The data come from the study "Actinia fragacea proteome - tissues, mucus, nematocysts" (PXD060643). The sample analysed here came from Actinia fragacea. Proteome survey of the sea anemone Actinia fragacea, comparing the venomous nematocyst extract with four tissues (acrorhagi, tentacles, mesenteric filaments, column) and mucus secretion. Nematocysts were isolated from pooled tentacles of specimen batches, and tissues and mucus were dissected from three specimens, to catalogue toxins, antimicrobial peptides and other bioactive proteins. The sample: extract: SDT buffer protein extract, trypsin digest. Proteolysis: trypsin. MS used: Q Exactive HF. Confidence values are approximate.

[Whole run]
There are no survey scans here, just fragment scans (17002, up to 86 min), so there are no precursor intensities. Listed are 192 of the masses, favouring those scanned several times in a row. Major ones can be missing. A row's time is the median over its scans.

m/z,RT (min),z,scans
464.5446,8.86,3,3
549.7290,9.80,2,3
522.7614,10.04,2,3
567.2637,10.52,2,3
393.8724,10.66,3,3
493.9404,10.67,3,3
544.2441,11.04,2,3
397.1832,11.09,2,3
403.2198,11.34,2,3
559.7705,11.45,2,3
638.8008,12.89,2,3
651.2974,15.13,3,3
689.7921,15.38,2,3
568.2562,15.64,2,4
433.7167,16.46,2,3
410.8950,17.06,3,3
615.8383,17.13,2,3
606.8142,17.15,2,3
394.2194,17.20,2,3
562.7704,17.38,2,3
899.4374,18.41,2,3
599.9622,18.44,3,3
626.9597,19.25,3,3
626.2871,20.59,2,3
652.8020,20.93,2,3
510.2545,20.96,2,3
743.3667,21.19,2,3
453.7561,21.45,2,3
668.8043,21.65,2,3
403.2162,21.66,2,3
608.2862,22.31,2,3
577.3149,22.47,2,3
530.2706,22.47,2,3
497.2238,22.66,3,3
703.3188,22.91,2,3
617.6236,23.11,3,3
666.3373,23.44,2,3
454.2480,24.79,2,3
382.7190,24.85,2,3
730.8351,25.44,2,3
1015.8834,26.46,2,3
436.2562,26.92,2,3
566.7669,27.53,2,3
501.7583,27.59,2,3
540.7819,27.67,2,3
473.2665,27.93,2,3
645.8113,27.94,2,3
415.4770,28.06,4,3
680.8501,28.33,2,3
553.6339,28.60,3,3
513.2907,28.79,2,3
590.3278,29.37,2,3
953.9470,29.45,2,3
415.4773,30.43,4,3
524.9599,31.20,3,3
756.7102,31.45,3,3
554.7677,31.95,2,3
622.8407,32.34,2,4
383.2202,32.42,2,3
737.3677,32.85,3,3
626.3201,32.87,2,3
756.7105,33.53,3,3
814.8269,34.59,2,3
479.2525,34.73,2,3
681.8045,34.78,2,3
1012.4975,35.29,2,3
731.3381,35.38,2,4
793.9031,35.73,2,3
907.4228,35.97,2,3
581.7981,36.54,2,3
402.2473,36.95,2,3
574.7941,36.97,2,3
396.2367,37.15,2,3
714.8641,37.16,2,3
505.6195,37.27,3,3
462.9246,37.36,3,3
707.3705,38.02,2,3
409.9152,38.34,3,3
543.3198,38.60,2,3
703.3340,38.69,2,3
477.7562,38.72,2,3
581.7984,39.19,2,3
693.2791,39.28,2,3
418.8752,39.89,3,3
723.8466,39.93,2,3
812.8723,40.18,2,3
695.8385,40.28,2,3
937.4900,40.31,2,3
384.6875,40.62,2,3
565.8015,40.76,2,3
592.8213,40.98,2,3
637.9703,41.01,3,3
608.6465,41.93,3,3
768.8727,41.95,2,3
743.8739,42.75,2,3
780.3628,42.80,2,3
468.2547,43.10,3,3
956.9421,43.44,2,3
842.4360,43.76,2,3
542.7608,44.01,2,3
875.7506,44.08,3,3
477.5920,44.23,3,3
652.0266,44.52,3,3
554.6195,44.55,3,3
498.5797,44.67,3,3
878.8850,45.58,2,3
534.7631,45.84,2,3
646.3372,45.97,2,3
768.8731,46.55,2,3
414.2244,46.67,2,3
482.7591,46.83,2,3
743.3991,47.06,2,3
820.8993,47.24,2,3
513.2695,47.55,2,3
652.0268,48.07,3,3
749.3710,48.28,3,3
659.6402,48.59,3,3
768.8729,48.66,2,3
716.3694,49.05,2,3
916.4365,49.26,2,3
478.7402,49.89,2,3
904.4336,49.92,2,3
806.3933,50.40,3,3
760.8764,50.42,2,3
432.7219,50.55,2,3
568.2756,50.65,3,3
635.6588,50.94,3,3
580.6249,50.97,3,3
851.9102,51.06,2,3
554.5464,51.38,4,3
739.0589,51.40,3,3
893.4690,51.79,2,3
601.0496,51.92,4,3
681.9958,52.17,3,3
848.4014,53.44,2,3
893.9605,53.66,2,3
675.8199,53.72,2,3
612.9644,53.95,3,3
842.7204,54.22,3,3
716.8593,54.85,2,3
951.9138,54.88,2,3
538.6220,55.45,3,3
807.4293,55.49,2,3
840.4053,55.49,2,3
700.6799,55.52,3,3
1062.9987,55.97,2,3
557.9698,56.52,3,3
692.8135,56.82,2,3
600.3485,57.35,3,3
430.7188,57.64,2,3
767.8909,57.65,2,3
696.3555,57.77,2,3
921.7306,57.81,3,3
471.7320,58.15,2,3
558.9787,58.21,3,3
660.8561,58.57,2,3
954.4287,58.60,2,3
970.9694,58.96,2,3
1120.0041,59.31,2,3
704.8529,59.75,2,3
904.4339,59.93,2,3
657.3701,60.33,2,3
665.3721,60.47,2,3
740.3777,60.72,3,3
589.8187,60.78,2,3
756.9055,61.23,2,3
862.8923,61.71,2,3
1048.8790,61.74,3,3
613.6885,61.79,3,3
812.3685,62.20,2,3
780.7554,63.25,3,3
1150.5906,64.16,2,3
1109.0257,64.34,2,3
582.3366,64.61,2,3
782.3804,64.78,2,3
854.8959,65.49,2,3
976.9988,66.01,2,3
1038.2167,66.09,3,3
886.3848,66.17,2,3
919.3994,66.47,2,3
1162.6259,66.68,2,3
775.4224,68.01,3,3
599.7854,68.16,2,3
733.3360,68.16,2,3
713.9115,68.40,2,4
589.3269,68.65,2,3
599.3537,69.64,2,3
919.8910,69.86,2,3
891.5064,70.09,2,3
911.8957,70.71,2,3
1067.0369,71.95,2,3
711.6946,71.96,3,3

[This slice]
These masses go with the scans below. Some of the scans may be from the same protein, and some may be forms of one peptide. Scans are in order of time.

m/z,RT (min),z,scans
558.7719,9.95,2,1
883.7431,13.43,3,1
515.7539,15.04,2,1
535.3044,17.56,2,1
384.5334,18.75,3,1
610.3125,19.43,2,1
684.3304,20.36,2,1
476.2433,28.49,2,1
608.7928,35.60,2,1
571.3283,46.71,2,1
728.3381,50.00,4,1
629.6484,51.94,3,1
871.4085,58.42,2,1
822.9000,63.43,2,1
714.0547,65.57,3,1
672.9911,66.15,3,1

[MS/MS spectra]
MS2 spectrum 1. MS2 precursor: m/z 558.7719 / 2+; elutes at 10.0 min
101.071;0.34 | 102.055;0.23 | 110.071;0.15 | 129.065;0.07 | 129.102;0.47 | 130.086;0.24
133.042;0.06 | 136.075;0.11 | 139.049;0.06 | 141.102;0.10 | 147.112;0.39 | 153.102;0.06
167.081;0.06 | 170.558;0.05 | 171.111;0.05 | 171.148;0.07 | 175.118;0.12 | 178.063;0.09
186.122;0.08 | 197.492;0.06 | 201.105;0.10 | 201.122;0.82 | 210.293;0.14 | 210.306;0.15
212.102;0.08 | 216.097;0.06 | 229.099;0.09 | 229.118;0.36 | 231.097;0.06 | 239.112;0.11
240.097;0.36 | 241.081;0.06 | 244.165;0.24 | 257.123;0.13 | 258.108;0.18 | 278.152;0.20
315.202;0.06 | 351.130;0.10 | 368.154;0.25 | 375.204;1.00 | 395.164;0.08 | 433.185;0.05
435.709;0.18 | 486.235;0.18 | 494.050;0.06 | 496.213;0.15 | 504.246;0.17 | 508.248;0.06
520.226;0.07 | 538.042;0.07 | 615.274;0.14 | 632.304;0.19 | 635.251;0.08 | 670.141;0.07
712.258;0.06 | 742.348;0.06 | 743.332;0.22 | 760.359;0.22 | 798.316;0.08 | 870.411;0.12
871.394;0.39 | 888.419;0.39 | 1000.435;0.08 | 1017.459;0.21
Peptide call: VEQQQEPMK - secure
Source protein: 26S proteasome complex subunit SEM1 (LOC116286432, A0A6P8H091, Actinia tenebrosa)
Peak labels:
m/z 101.07: immonium Q
m/z 102.06: immonium E
m/z 129.10: y(1)-H2O
m/z 130.09: y(1)-NH3
m/z 147.11: y(1)
m/z 201.11: PM-CO internal
m/z 201.12: a(2)
m/z 229.10: PM internal
m/z 229.12: b(2)
m/z 240.10: EQ-H2O internal
m/z 257.12: QQ internal
m/z 258.11: EQ internal
m/z 278.15: y(2)
m/z 375.20: y(3)
m/z 435.71: y(7)-H2O^2
m/z 486.24: y(4)-H2O
m/z 504.25: y(4)
m/z 615.27: y(5)-NH3
m/z 632.30: y(5)
m/z 743.33: y(6)-NH3
m/z 760.36: y(6)
m/z 870.41: y(7)-H2O
m/z 871.39: y(7)-NH3
m/z 888.42: y(7)
m/z 1000.44: y(8)-NH3
m/z 1017.46: y(8)

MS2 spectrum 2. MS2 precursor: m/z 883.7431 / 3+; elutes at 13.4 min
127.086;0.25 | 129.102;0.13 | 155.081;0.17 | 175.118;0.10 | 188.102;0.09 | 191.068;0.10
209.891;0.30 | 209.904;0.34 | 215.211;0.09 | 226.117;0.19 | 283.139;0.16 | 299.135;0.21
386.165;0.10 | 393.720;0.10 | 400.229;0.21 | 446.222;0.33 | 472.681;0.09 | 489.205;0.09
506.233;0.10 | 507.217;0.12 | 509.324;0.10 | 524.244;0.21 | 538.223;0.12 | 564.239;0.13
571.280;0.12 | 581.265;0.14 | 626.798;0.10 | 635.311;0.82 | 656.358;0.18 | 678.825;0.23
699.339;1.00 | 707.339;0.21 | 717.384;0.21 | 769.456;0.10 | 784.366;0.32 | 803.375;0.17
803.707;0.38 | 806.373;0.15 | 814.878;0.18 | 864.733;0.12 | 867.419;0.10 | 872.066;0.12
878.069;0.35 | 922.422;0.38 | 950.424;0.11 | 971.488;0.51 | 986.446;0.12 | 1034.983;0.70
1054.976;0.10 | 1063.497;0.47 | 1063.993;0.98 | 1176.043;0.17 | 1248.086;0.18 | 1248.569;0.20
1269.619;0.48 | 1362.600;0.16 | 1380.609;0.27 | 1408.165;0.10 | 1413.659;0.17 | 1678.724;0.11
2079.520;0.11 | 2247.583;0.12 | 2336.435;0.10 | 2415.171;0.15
Peptide call: GPAGP[Oxidation]QGPQGSAGSAGSP[Oxidation]GQSGKP[Oxidation]GEAGPR - favoured
Source protein: Collagen alpha chain-like (LOC116301179, A0A6P8IHH8, Actinia tenebrosa), if the peptide is right
Peak labels:
m/z 127.09: a(2)
m/z 155.08: b(2)
m/z 175.12: y(1)
m/z 226.12: b(3)
m/z 283.14: b(4)
m/z 299.14: GP[Oxidation]Q internal
m/z 386.17: SP[Oxidation]GQ internal
m/z 400.23: y(4)
m/z 506.23: b(6)-H2O
m/z 507.22: b(6)-NH3
m/z 524.24: b(6)
m/z 564.24: b(7)-NH3
m/z 571.28: P[Oxidation]GQSGK internal
m/z 581.27: b(7)
m/z 626.80: y(13)-NH3^2
m/z 635.31: y(13)^2
m/z 678.83: y(14)^2
m/z 699.34: y(7)
m/z 707.34: y(15)^2
m/z 806.37: b(9)
m/z 814.88: y(18)^2
m/z 864.73: y(29)^3
m/z 867.42: y(9)-NH3
m/z 878.07: p-NH3^3
m/z 922.42: y(21)^2
m/z 950.42: b(11)
m/z 971.49: y(10)
m/z 986.45: y(22)^2
m/z 1034.98: y(23)^2
m/z 1054.98: y(24)-NH3^2
m/z 1063.50: y(24)^2
m/z 1063.99: y(24)^2 isotope
m/z 1248.09: y(28)^2
m/z 1269.62: y(13)
m/z 1362.60: b(17)-H2O
m/z 1380.61: b(17)
m/z 1413.66: y(15)
m/z 1678.72: b(20)

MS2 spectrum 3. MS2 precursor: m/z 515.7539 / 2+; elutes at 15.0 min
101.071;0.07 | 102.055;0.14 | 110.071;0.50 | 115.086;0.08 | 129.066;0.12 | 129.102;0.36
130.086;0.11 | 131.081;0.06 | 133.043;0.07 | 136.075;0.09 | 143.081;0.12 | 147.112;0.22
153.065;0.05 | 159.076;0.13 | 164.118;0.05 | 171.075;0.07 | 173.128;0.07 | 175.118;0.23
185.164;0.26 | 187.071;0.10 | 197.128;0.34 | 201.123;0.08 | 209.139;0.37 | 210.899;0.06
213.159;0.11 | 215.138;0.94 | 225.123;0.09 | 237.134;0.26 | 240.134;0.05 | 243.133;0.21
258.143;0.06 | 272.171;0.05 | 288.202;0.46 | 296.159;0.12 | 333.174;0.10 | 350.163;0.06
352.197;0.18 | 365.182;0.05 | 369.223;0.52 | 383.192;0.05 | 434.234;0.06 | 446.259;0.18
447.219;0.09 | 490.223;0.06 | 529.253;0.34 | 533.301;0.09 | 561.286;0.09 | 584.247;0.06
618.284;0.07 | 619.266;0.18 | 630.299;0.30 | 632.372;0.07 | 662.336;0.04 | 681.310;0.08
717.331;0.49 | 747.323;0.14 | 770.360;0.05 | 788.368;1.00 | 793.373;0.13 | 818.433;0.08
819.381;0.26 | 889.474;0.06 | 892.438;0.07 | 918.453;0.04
Peptide call: EIASTC[Carbamidomethyl]PPR - secure
Source protein: IgLON family member 5-like (LOC116289939, A0A6P8H8H7, Actinia tenebrosa)
Peak labels:
m/z 102.06: a(1)
m/z 131.08: AS-CO internal
m/z 133.04: immonium C(cam)
m/z 159.08: AS internal
m/z 175.12: y(1)
m/z 215.14: a(2)
m/z 225.12: b(2)-H2O
m/z 243.13: b(2)
m/z 272.17: y(2)
m/z 296.16: b(3)-H2O
m/z 350.16: y(6)-H2O^2
m/z 352.20: y(3)-NH3
m/z 369.22: y(3)
m/z 383.19: b(4)-H2O
m/z 529.25: y(4)
m/z 630.30: y(5)
m/z 717.33: y(6)
m/z 770.36: y(7)-H2O
m/z 788.37: y(7)

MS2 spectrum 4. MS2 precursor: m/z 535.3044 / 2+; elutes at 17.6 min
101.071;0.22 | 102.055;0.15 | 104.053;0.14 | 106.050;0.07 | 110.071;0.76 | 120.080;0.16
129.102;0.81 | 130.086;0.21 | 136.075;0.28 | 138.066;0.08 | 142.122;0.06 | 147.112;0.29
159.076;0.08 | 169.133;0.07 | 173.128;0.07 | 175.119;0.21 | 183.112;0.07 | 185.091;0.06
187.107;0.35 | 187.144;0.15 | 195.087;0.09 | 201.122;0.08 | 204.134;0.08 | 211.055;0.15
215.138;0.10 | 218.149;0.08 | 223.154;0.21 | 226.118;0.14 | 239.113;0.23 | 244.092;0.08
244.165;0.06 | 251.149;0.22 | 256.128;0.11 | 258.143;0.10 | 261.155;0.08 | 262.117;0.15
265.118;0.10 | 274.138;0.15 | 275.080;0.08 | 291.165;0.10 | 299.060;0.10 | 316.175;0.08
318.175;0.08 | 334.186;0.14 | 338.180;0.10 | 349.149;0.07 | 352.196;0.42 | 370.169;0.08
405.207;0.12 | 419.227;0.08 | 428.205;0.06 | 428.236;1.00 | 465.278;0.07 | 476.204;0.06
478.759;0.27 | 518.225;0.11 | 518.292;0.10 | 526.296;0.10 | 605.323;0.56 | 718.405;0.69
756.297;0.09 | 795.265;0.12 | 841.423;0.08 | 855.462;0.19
Peptide call: LTHLSLSGNK - secure
Source protein: Acidic leucine-rich nuclear phosphoprotein 32 family member B-like (LOC116288169, A0A6P8HDY6, Actinia tenebrosa)
Peak labels:
m/z 110.07: immonium H
m/z 129.10: y(1)-H2O
m/z 130.09: y(1)-NH3
m/z 147.11: y(1)
m/z 173.13: LS-CO internal
m/z 183.11: LS-H2O internal
m/z 187.14: a(2)
m/z 201.12: LS internal
m/z 215.14: b(2)
m/z 223.15: HL-CO internal
m/z 239.11: TH internal
m/z 251.15: HL internal
m/z 258.14: LSG internal
m/z 261.16: y(2)
m/z 318.18: y(3)
m/z 334.19: b(3)-H2O
m/z 338.18: HLS internal
m/z 352.20: b(3)
m/z 405.21: y(4)
m/z 419.23: y(8)-H2O^2
m/z 428.24: y(8)^2
m/z 465.28: b(4)
m/z 478.76: y(9)^2
m/z 518.29: y(5)
m/z 526.30: p-H2O^2
m/z 605.32: y(6)
m/z 718.41: y(7)
m/z 855.46: y(8)

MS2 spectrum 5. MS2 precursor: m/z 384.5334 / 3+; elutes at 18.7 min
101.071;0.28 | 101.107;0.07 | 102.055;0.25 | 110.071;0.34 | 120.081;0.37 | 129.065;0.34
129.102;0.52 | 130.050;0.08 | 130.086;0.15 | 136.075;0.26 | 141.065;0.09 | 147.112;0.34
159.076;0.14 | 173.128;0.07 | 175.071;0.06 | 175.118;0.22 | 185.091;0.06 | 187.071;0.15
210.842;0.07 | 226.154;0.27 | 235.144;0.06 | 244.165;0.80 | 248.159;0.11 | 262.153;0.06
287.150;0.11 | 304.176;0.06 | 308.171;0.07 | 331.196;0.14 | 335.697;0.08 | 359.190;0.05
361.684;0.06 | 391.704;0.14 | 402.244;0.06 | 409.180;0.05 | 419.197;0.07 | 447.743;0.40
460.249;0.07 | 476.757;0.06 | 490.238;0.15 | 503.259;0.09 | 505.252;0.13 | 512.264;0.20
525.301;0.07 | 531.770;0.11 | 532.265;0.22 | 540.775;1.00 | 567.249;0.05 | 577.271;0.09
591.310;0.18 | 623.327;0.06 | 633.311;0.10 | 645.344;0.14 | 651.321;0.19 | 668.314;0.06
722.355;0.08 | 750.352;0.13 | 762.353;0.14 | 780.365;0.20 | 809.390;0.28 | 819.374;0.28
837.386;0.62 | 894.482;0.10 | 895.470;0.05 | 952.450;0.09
Peptide call: AGEFRPYSPK - secure
Source protein: IgLON family member 5-like (LOC116289939, A0A6P8H8H7, Actinia tenebrosa)
Peak labels:
m/z 101.07: a(2)
m/z 101.11: immonium K
m/z 102.06: immonium E
m/z 120.08: immonium F
m/z 129.07: b(2)
m/z 129.10: y(1)-H2O
m/z 130.09: y(1)-NH3
m/z 136.08: immonium Y
m/z 147.11: y(1)
m/z 159.08: GE-CO internal
m/z 185.09: SP internal
m/z 187.07: GE internal
m/z 226.15: y(2)-H2O
m/z 244.17: y(2)
m/z 304.18: FR internal
m/z 331.20: y(3)
m/z 447.74: y(7)^2
m/z 490.24: GEFR internal
m/z 503.26: y(8)-H2O^2
m/z 512.26: y(8)^2
m/z 531.77: y(9)-H2O^2
m/z 532.27: y(9)-NH3^2
m/z 540.78: y(9)^2
m/z 591.31: y(5)
m/z 894.48: y(7)

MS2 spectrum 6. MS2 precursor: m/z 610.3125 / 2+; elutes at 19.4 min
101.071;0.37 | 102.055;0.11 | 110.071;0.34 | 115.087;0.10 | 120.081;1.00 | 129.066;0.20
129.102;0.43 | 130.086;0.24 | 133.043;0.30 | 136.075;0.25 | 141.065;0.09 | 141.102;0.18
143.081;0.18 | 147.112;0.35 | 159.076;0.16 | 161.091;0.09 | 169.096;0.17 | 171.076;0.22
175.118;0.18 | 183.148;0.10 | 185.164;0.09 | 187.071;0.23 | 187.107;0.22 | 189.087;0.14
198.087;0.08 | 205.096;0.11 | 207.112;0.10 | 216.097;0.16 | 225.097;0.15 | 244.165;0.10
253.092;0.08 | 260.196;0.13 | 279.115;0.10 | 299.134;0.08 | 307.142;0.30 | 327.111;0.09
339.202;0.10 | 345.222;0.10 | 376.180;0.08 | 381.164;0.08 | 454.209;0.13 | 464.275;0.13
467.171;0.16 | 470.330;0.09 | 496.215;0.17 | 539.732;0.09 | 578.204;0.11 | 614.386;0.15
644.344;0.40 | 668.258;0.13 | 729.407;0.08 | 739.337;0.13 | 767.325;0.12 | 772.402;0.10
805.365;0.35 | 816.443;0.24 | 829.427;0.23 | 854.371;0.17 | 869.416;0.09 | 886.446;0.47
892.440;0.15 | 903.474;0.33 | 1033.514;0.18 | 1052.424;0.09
Peptide call: GASTSSDSGPILK - secure
Source protein: Grainyhead-like protein 2 homolog isoform X1 (LOC116297570, A0A6P8IAD2, Actinia tenebrosa)
Peak labels:
m/z 101.07: a(2)
m/z 129.07: b(2)
m/z 129.10: y(1)-H2O
m/z 130.09: y(1)-NH3
m/z 147.11: y(1)
m/z 198.09: b(3)-H2O
m/z 216.10: b(3)
m/z 260.20: y(2)
m/z 299.13: b(4)-H2O
m/z 470.33: y(4)
m/z 614.39: y(6)
m/z 729.41: y(7)
m/z 816.44: y(8)
m/z 886.45: y(9)-NH3
m/z 903.47: y(9)

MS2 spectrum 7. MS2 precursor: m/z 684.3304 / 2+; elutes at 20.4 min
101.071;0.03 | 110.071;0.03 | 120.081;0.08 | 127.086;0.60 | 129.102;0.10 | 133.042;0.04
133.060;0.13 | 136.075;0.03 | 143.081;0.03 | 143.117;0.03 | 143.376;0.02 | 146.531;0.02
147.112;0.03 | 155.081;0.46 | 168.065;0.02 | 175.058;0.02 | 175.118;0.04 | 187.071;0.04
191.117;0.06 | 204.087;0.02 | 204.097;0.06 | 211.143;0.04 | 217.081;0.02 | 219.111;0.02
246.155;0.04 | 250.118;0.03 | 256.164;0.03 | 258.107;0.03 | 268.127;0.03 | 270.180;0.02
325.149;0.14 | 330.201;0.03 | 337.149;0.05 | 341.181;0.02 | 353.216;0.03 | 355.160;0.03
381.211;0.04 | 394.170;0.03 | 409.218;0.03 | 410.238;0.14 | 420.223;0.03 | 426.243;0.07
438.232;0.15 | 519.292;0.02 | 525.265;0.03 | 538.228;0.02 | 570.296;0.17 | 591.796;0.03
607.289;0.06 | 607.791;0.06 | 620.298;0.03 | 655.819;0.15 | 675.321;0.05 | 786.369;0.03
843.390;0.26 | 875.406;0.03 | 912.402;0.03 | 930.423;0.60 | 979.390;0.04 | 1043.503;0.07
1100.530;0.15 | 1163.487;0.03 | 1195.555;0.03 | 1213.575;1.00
Peptide call: GPP[Oxidation]GISGTDGSPGPR - probable
Source protein: Collagen alpha chain-like (LOC116301179, A0A6P8IHH8, Actinia tenebrosa)
Peak labels:
m/z 127.09: a(2)
m/z 155.08: b(2)
m/z 175.12: y(1)
m/z 217.08: TD internal
m/z 250.12: b(3)-H2O
m/z 268.13: b(3)
m/z 325.15: b(4)
m/z 381.21: PP[Oxidation]GI internal
m/z 409.22: y(4)-NH3
m/z 410.24: a(5)
m/z 420.22: b(5)-H2O
m/z 426.24: y(4)
m/z 438.23: b(5)
m/z 525.27: b(6)
m/z 570.30: y(6)
m/z 607.29: y(13)^2
m/z 607.79: y(13)^2 isotope
m/z 655.82: y(14)^2
m/z 675.32: p-H2O^2
m/z 786.37: y(8)
m/z 843.39: y(9)
m/z 930.42: y(10)
m/z 1043.50: y(11)
m/z 1100.53: y(12)
m/z 1195.56: y(13)-H2O
m/z 1213.58: y(13)

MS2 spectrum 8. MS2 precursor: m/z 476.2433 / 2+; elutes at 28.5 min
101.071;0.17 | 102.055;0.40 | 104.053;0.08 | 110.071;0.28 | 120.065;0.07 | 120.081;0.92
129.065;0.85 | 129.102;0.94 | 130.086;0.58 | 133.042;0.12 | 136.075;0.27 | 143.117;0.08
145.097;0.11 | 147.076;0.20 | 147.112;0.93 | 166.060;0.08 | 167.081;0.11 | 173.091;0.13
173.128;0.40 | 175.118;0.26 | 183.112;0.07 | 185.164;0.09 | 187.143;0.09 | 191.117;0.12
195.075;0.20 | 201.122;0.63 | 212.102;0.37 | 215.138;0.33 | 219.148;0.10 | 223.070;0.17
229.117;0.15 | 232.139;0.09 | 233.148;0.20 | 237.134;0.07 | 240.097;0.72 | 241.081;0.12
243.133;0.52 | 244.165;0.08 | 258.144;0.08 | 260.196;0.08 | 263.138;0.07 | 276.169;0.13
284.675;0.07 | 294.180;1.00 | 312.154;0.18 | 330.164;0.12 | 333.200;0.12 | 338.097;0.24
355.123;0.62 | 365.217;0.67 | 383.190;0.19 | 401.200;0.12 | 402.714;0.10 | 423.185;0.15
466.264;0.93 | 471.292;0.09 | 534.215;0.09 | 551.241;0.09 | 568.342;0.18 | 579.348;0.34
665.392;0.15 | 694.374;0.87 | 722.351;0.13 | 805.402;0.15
Peptide call: EQDLTAFK - secure
Source protein: Prefoldin subunit 2-like (LOC116291825, A0A6P8HEP8, Actinia tenebrosa)
Peak labels:
m/z 101.07: immonium Q
m/z 102.06: a(1)
m/z 120.08: immonium F
m/z 129.10: y(1)-H2O
m/z 130.09: y(1)-NH3
m/z 145.10: TA-CO internal
m/z 147.11: y(1)
m/z 173.09: TA internal
m/z 187.14: LT-CO internal
m/z 201.12: DL-CO internal
m/z 215.14: LT internal
m/z 229.12: DL internal
m/z 240.10: b(2)-H2O
m/z 241.08: b(2)-NH3
m/z 276.17: y(2)-H2O
m/z 294.18: y(2)
m/z 312.15: DLT-H2O internal
m/z 330.16: DLT internal
m/z 355.12: b(3)-H2O
m/z 365.22: y(3)
m/z 401.20: DLTA internal
m/z 402.71: y(7)-H2O^2
m/z 466.26: y(4)
m/z 579.35: y(5)
m/z 694.37: y(6)
m/z 805.40: y(7)-NH3

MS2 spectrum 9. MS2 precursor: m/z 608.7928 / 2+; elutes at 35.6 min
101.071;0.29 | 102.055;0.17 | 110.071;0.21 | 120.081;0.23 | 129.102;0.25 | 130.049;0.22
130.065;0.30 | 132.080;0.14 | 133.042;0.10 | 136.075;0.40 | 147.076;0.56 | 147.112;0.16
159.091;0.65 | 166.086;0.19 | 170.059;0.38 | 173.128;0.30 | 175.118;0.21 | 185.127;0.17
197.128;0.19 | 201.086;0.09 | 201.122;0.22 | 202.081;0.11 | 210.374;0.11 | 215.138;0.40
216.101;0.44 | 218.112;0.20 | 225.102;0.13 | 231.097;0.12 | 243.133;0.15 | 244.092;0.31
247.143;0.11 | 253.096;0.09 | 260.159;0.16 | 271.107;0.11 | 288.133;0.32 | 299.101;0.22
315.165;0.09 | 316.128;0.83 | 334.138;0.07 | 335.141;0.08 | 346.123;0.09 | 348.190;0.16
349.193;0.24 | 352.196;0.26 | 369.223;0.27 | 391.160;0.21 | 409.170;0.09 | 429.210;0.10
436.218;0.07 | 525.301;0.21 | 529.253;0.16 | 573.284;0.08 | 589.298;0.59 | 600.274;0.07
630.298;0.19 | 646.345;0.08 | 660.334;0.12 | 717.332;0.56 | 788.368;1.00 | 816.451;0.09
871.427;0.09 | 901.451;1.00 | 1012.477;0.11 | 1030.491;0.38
Against scan 3, the neutral mass is about 186.08 Da heavier. Recurring here: that scan's y(1), y(3), y(4), y(5), y(6) and y(7). Shifted by that mass: that scan's b(2) to 429.21 (b(3) here).
Peptide call: WEIASTC[Carbamidomethyl]PPR - secure
Source protein: IgLON family member 5-like (LOC116289939, A0A6P8H8H7, Actinia tenebrosa)
Peak labels:
m/z 102.06: immonium E
m/z 133.04: immonium C(cam)
m/z 159.09: immonium W
m/z 175.12: y(1)
m/z 288.13: a(2)
m/z 316.13: b(2)
m/z 352.20: y(3)-NH3
m/z 369.22: y(3)
m/z 429.21: b(3)
m/z 529.25: y(4)
m/z 600.27: p-NH3^2
m/z 630.30: y(5)
m/z 717.33: y(6)
m/z 788.37: y(7)
m/z 901.45: y(8)
m/z 1012.48: y(9)-H2O
m/z 1030.49: y(9)

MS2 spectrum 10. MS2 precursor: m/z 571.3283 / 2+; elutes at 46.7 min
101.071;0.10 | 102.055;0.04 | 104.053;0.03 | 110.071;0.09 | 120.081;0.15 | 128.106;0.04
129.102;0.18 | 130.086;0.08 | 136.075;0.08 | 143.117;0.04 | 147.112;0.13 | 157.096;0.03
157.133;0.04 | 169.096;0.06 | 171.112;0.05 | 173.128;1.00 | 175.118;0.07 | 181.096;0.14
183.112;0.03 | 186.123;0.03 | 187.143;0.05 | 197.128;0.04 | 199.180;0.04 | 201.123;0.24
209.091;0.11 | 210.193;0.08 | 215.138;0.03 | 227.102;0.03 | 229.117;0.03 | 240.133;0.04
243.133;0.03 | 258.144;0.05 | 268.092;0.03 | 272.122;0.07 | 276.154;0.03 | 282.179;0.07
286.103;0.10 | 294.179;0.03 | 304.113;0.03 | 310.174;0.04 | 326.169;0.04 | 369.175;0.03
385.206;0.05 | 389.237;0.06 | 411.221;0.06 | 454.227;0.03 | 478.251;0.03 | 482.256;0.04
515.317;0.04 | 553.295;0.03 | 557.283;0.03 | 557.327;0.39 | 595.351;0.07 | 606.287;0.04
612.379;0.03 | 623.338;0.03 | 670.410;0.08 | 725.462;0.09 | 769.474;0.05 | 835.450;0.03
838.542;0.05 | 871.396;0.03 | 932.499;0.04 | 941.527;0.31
Peptide call: TVGDVLPALEK - secure
Source protein: Prefoldin subunit 2-like (LOC116291825, A0A6P8HEP8, Actinia tenebrosa)
Peak labels:
m/z 102.06: immonium E
m/z 129.10: y(1)-H2O
m/z 130.09: y(1)-NH3
m/z 147.11: y(1)
m/z 157.10: VG internal
m/z 169.10: PA internal
m/z 173.13: a(2)
m/z 183.11: b(2)-H2O
m/z 201.12: b(2)
m/z 215.14: LE-CO internal
m/z 240.13: b(3)-H2O
m/z 243.13: LE internal
m/z 258.14: b(3)
m/z 272.12: VGD internal
m/z 276.15: y(2)
m/z 282.18: LPA internal
m/z 385.21: GDVL internal
m/z 389.24: y(3)
m/z 411.22: PALE internal
m/z 454.23: b(5)-H2O
m/z 557.33: y(5)
m/z 670.41: y(6)
m/z 769.47: y(7)
m/z 941.53: y(9)

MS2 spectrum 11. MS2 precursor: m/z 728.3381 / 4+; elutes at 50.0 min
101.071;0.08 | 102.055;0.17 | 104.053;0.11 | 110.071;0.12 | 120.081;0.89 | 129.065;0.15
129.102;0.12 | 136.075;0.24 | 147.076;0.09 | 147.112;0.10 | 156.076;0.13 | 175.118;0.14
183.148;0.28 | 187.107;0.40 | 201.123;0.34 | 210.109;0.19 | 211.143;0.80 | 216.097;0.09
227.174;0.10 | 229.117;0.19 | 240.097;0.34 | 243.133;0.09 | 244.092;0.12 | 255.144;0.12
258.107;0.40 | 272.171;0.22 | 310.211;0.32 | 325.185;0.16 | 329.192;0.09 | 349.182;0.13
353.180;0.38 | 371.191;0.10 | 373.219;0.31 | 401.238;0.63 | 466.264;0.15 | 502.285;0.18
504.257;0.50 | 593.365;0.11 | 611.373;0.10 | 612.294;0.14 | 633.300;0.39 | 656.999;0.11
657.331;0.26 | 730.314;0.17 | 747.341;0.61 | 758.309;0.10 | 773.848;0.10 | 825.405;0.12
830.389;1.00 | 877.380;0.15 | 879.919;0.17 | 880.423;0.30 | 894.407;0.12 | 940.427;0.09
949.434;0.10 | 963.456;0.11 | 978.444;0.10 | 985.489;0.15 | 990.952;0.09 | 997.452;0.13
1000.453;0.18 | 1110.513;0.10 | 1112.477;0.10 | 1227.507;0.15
Peptide call: EQILEYGTTHHIYNTDTFNEMTPR - probable
Source protein: Alpha-N-acetylglucosaminidase (LOC116304740, A0A6P8IWN3, Actinia tenebrosa)
Peak labels:
m/z 101.07: immonium Q
m/z 102.06: a(1)
m/z 104.05: immonium M
m/z 110.07: immonium H
m/z 120.08: immonium F
m/z 136.08: immonium Y
m/z 175.12: y(1)
m/z 216.10: NT internal
m/z 227.17: IL internal
m/z 240.10: b(2)-H2O
m/z 243.13: LE internal
m/z 244.09: NE internal
m/z 255.14: y(2)-NH3
m/z 258.11: b(2)
m/z 272.17: y(2)
m/z 353.18: b(3)-H2O
m/z 371.19: b(3)
m/z 373.22: y(3)
m/z 466.26: b(4)-H2O
m/z 504.26: y(4)
m/z 633.30: y(5)
m/z 730.31: y(6)-NH3
m/z 747.34: y(6)
m/z 877.38: y(7)-NH3
m/z 894.41: y(7)
m/z 949.43: b(16)-H2O^2
m/z 1000.45: b(17)-NH3^2

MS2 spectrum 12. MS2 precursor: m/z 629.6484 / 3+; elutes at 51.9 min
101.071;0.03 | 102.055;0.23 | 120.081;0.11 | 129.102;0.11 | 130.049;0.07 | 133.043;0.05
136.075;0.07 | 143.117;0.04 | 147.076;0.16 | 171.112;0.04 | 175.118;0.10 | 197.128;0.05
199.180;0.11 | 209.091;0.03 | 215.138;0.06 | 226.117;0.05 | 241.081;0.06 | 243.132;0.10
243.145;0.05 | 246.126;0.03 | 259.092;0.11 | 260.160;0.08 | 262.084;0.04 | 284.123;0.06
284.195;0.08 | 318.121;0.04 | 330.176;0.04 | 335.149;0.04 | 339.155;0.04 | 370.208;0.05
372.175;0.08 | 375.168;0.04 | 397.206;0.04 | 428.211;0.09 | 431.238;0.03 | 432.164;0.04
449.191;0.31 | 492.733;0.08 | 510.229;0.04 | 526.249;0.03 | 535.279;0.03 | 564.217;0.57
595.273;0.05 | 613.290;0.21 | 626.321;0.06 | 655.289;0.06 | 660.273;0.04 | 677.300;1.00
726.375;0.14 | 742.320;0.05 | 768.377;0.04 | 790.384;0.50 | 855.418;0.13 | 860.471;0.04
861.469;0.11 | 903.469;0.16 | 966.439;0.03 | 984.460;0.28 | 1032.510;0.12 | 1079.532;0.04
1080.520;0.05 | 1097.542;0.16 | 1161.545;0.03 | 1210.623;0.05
Peptide call: NKSPGEIEELILDNC[Carbamidomethyl]R - probable
Source protein: Acidic leucine-rich nuclear phosphoprotein 32 family member B-like (LOC116288169, A0A6P8HDY6, Actinia tenebrosa)
Peak labels:
m/z 102.06: immonium E
m/z 133.04: immonium C(cam)
m/z 175.12: y(1)
m/z 215.14: EI-CO internal
m/z 226.12: b(2)-NH3
m/z 241.08: EE-H2O internal
m/z 243.13: EI internal
m/z 243.15: b(2)
m/z 259.09: EE internal
m/z 284.12: PGE internal
m/z 318.12: y(2)-NH3
m/z 330.18: b(3)
m/z 335.15: y(2)
m/z 339.16: y(5)^2
m/z 370.21: KSPG internal
m/z 372.18: EIE internal
m/z 397.21: PGEI internal
m/z 428.21: b(8)^2
m/z 432.16: y(3)-NH3
m/z 449.19: y(3)
m/z 492.73: b(9)^2
m/z 526.25: PGEIE internal
m/z 564.22: y(4)
m/z 613.29: b(6)
m/z 655.29: PGEIEE internal
m/z 660.27: y(5)-NH3
m/z 677.30: y(5)
m/z 726.38: b(7)
m/z 768.38: b(14)-NH3^2
m/z 790.38: y(6)
m/z 855.42: b(8)
m/z 903.47: y(7)
m/z 984.46: b(9)
m/z 1032.51: y(8)
m/z 1079.53: b(10)-H2O
m/z 1080.52: b(10)-NH3
m/z 1097.54: b(10)
m/z 1161.55: y(9)
m/z 1210.62: b(11)

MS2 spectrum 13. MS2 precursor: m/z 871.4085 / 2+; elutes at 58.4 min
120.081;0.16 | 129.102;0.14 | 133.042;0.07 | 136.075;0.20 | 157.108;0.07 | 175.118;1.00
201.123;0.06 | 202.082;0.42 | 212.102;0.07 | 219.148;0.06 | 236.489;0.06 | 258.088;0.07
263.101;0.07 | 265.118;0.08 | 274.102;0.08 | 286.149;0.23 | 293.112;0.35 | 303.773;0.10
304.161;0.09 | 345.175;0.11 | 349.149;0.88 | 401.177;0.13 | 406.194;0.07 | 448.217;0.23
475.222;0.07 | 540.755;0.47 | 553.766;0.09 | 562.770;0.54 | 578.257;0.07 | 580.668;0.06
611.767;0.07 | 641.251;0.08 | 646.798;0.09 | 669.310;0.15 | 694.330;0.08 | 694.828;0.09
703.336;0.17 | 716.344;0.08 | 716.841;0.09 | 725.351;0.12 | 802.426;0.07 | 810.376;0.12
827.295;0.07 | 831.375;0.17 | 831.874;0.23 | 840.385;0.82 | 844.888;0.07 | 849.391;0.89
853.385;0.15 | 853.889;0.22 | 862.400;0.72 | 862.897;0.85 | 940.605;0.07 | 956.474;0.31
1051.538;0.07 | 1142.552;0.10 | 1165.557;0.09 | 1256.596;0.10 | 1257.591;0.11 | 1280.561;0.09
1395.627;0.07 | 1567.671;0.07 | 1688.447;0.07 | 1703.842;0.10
Peptide call: no confident match

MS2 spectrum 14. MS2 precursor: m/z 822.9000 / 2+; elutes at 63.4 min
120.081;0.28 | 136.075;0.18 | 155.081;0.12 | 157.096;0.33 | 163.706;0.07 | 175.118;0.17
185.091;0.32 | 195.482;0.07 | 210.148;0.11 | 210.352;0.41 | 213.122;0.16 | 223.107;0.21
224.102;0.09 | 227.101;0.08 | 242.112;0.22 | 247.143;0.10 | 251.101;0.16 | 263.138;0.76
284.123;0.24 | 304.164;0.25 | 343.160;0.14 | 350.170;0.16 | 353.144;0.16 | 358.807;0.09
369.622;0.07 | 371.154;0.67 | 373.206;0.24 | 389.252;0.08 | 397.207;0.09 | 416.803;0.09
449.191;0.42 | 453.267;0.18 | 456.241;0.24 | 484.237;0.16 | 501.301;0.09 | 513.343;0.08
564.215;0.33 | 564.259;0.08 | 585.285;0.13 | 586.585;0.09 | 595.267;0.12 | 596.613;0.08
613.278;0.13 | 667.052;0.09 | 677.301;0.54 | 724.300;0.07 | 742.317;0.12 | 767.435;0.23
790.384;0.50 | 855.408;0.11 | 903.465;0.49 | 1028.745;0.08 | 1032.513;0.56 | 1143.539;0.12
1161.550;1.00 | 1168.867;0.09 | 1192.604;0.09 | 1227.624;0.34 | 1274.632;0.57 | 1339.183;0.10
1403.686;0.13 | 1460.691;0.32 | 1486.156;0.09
Compared with scan 12, the neutral mass is about 242.14 Da lighter. Recurring here: scan 12's y(1), y(3), y(4), y(5), y(6), y(7), y(8) and y(9). Moved by the same mass: scan 12's b(6) to 371.15 (b(4) here), b(7) to 484.24 (b(5) here), b(8) to 613.28 (b(6) here), b(9) to 742.32 (b(7) here), b(10) to 855.41 (b(8) here).
Peptide call: SPGEIEELILDNC[Carbamidomethyl]R - secure
Source protein: Acidic leucine-rich nuclear phosphoprotein 32 family member B-like (LOC116288169, A0A6P8HDY6, Actinia tenebrosa)
Peak labels:
m/z 155.08: PG internal
m/z 157.10: a(2)
m/z 175.12: y(1)
m/z 185.09: b(2)
m/z 224.10: b(3)-H2O
m/z 242.11: b(3)
m/z 284.12: PGE internal
m/z 343.16: a(4)
m/z 353.14: b(4)-H2O
m/z 371.15: b(4)
m/z 397.21: PGEI internal
m/z 449.19: y(3)
m/z 456.24: a(5)
m/z 484.24: b(5)
m/z 564.22: y(4)
m/z 585.29: a(6)
m/z 595.27: b(6)-H2O
m/z 613.28: b(6)
m/z 677.30: y(5)
m/z 742.32: b(7)
m/z 790.38: y(6)
m/z 855.41: b(8)
m/z 903.47: y(7)
m/z 1032.51: y(8)
m/z 1143.54: y(9)-H2O
m/z 1161.55: y(9)
m/z 1274.63: y(10)
m/z 1403.69: y(11)
m/z 1460.69: y(12)

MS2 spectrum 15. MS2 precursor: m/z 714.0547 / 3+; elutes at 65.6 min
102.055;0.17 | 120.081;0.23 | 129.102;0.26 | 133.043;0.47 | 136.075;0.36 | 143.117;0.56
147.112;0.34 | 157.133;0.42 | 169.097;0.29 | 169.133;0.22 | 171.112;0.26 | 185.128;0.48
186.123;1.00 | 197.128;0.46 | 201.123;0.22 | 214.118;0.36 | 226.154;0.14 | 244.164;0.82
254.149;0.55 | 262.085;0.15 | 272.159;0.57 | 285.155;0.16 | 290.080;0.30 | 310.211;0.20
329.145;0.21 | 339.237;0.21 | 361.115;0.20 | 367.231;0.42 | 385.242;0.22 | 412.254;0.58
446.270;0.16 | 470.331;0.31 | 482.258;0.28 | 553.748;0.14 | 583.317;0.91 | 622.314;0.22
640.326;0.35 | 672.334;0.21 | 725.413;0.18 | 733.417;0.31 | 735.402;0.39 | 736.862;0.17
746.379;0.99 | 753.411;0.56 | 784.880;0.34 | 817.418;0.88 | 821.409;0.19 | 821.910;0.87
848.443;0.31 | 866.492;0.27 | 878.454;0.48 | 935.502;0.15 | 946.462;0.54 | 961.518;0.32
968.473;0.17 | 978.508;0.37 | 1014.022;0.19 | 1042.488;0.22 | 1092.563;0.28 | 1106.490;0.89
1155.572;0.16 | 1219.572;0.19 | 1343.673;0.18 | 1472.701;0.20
Peptide call: IASLIGLEGGHMIDSSLGTLR - secure
Source protein: Dipeptidase (LOC116300606, A0A6P8IF70, Actinia tenebrosa)
Peak labels:
m/z 102.06: immonium E
m/z 157.13: a(2)
m/z 185.13: b(2)
m/z 186.12: y(3)-H2O^2
m/z 244.16: a(3)
m/z 254.15: b(3)-H2O
m/z 272.16: b(3)
m/z 367.23: b(4)-H2O
m/z 385.24: b(4)
m/z 446.27: y(4)
m/z 672.33: y(13)^2
m/z 733.42: y(7)
m/z 736.86: y(14)^2
m/z 784.88: y(15)-NH3^2
m/z 821.91: y(16)^2
m/z 848.44: y(8)
m/z 878.45: y(17)^2
m/z 961.52: y(9)
m/z 978.51: y(19)^2
m/z 1014.02: y(20)^2
m/z 1092.56: y(10)
m/z 1343.67: y(13)
m/z 1472.70: y(14)

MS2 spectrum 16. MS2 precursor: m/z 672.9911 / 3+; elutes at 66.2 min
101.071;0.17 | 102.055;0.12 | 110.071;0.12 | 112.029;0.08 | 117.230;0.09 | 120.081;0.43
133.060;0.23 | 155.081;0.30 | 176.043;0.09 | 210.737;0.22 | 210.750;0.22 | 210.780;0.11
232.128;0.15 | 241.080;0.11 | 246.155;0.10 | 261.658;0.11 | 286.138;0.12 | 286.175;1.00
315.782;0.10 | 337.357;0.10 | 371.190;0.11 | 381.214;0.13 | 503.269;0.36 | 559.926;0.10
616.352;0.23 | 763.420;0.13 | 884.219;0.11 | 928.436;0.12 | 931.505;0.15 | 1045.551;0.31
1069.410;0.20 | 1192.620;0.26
Peptide call: QEDLDSHFGGPAFLAWAR - probable
Source protein: Alpha-N-acetylglucosaminidase (LOC116304740, A0A6P8IWN3, Actinia tenebrosa)
Peak labels:
m/z 101.07: a(1)
m/z 102.06: immonium E
m/z 110.07: immonium H
m/z 120.08: immonium F
m/z 155.08: GP internal
m/z 241.08: b(2)-NH3
m/z 246.16: y(2)
m/z 503.27: y(4)
m/z 616.35: y(5)
m/z 763.42: y(6)
m/z 931.51: y(8)
m/z 1045.55: y(10)
m/z 1069.41: b(10)-NH3
m/z 1192.62: y(11)

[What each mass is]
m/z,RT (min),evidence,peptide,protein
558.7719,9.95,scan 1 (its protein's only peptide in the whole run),VEQQQEPMK,26S proteasome complex subunit SEM1 (A0A6P8H091) (rests on one peptide)
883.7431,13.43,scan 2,GPAGP[Oxidation]QGPQGSAGSAGSP[Oxidation]GQSGKP[Oxidation]GEAGPR (uncertain),"Collagen alpha chain-like (A0A6P8IHH8), if the peptide is right"
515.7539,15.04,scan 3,EIASTC[Carbamidomethyl]PPR,IgLON family member 5-like (A0A6P8H8H7)
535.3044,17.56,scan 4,LTHLSLSGNK,Acidic leucine-rich nuclear phosphoprotein 32 family member B-like (A0A6P8HDY6)
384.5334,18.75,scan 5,AGEFRPYSPK,IgLON family member 5-like (A0A6P8H8H7)
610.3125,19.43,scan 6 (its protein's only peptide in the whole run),GASTSSDSGPILK,Grainyhead-like protein 2 homolog isoform X1 (A0A6P8IAD2) (rests on one peptide)
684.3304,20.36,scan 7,GPP[Oxidation]GISGTDGSPGPR,Collagen alpha chain-like (A0A6P8IHH8)
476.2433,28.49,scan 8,EQDLTAFK,Prefoldin subunit 2-like (A0A6P8HEP8)
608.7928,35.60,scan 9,WEIASTC[Carbamidomethyl]PPR,IgLON family member 5-like (A0A6P8H8H7)
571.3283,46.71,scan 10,TVGDVLPALEK,Prefoldin subunit 2-like (A0A6P8HEP8)
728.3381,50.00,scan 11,EQILEYGTTHHIYNTDTFNEMTPR,Alpha-N-acetylglucosaminidase (A0A6P8IWN3)
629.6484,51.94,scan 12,NKSPGEIEELILDNC[Carbamidomethyl]R,Acidic leucine-rich nuclear phosphoprotein 32 family member B-like (A0A6P8HDY6)
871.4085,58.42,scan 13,unknown,-
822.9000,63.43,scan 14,SPGEIEELILDNC[Carbamidomethyl]R,Acidic leucine-rich nuclear phosphoprotein 32 family member B-like (A0A6P8HDY6)
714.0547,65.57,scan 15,IASLIGLEGGHMIDSSLGTLR,Dipeptidase (A0A6P8IF70)
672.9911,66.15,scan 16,QEDLDSHFGGPAFLAWAR,Alpha-N-acetylglucosaminidase (A0A6P8IWN3)

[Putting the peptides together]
- Scans 3, 5 and 9: 3 peptides of IgLON family member 5-like (LOC116289939, A0A6P8H8H7, Actinia tenebrosa). These scans cover residues 33-42 and 67-76 of its 278 residues.
- Scans 4, 12 and 14: 3 peptides of Acidic leucine-rich nuclear phosphoprotein 32 family member B-like (LOC116288169, A0A6P8HDY6, Actinia tenebrosa). These scans cover residues 11-26 and 85-94 of its 299 residues.
- Scans 8 and 10: 2 peptides of Prefoldin subunit 2-like (LOC116291825, A0A6P8HEP8, Actinia tenebrosa). These scans cover residues 77-87 and 107-114 of its 151 residues.
- Scans 11 and 16: 2 peptides of Alpha-N-acetylglucosaminidase (LOC116304740, A0A6P8IWN3, Actinia tenebrosa). These scans cover residues 208-225 and 320-343 of its 763 residues.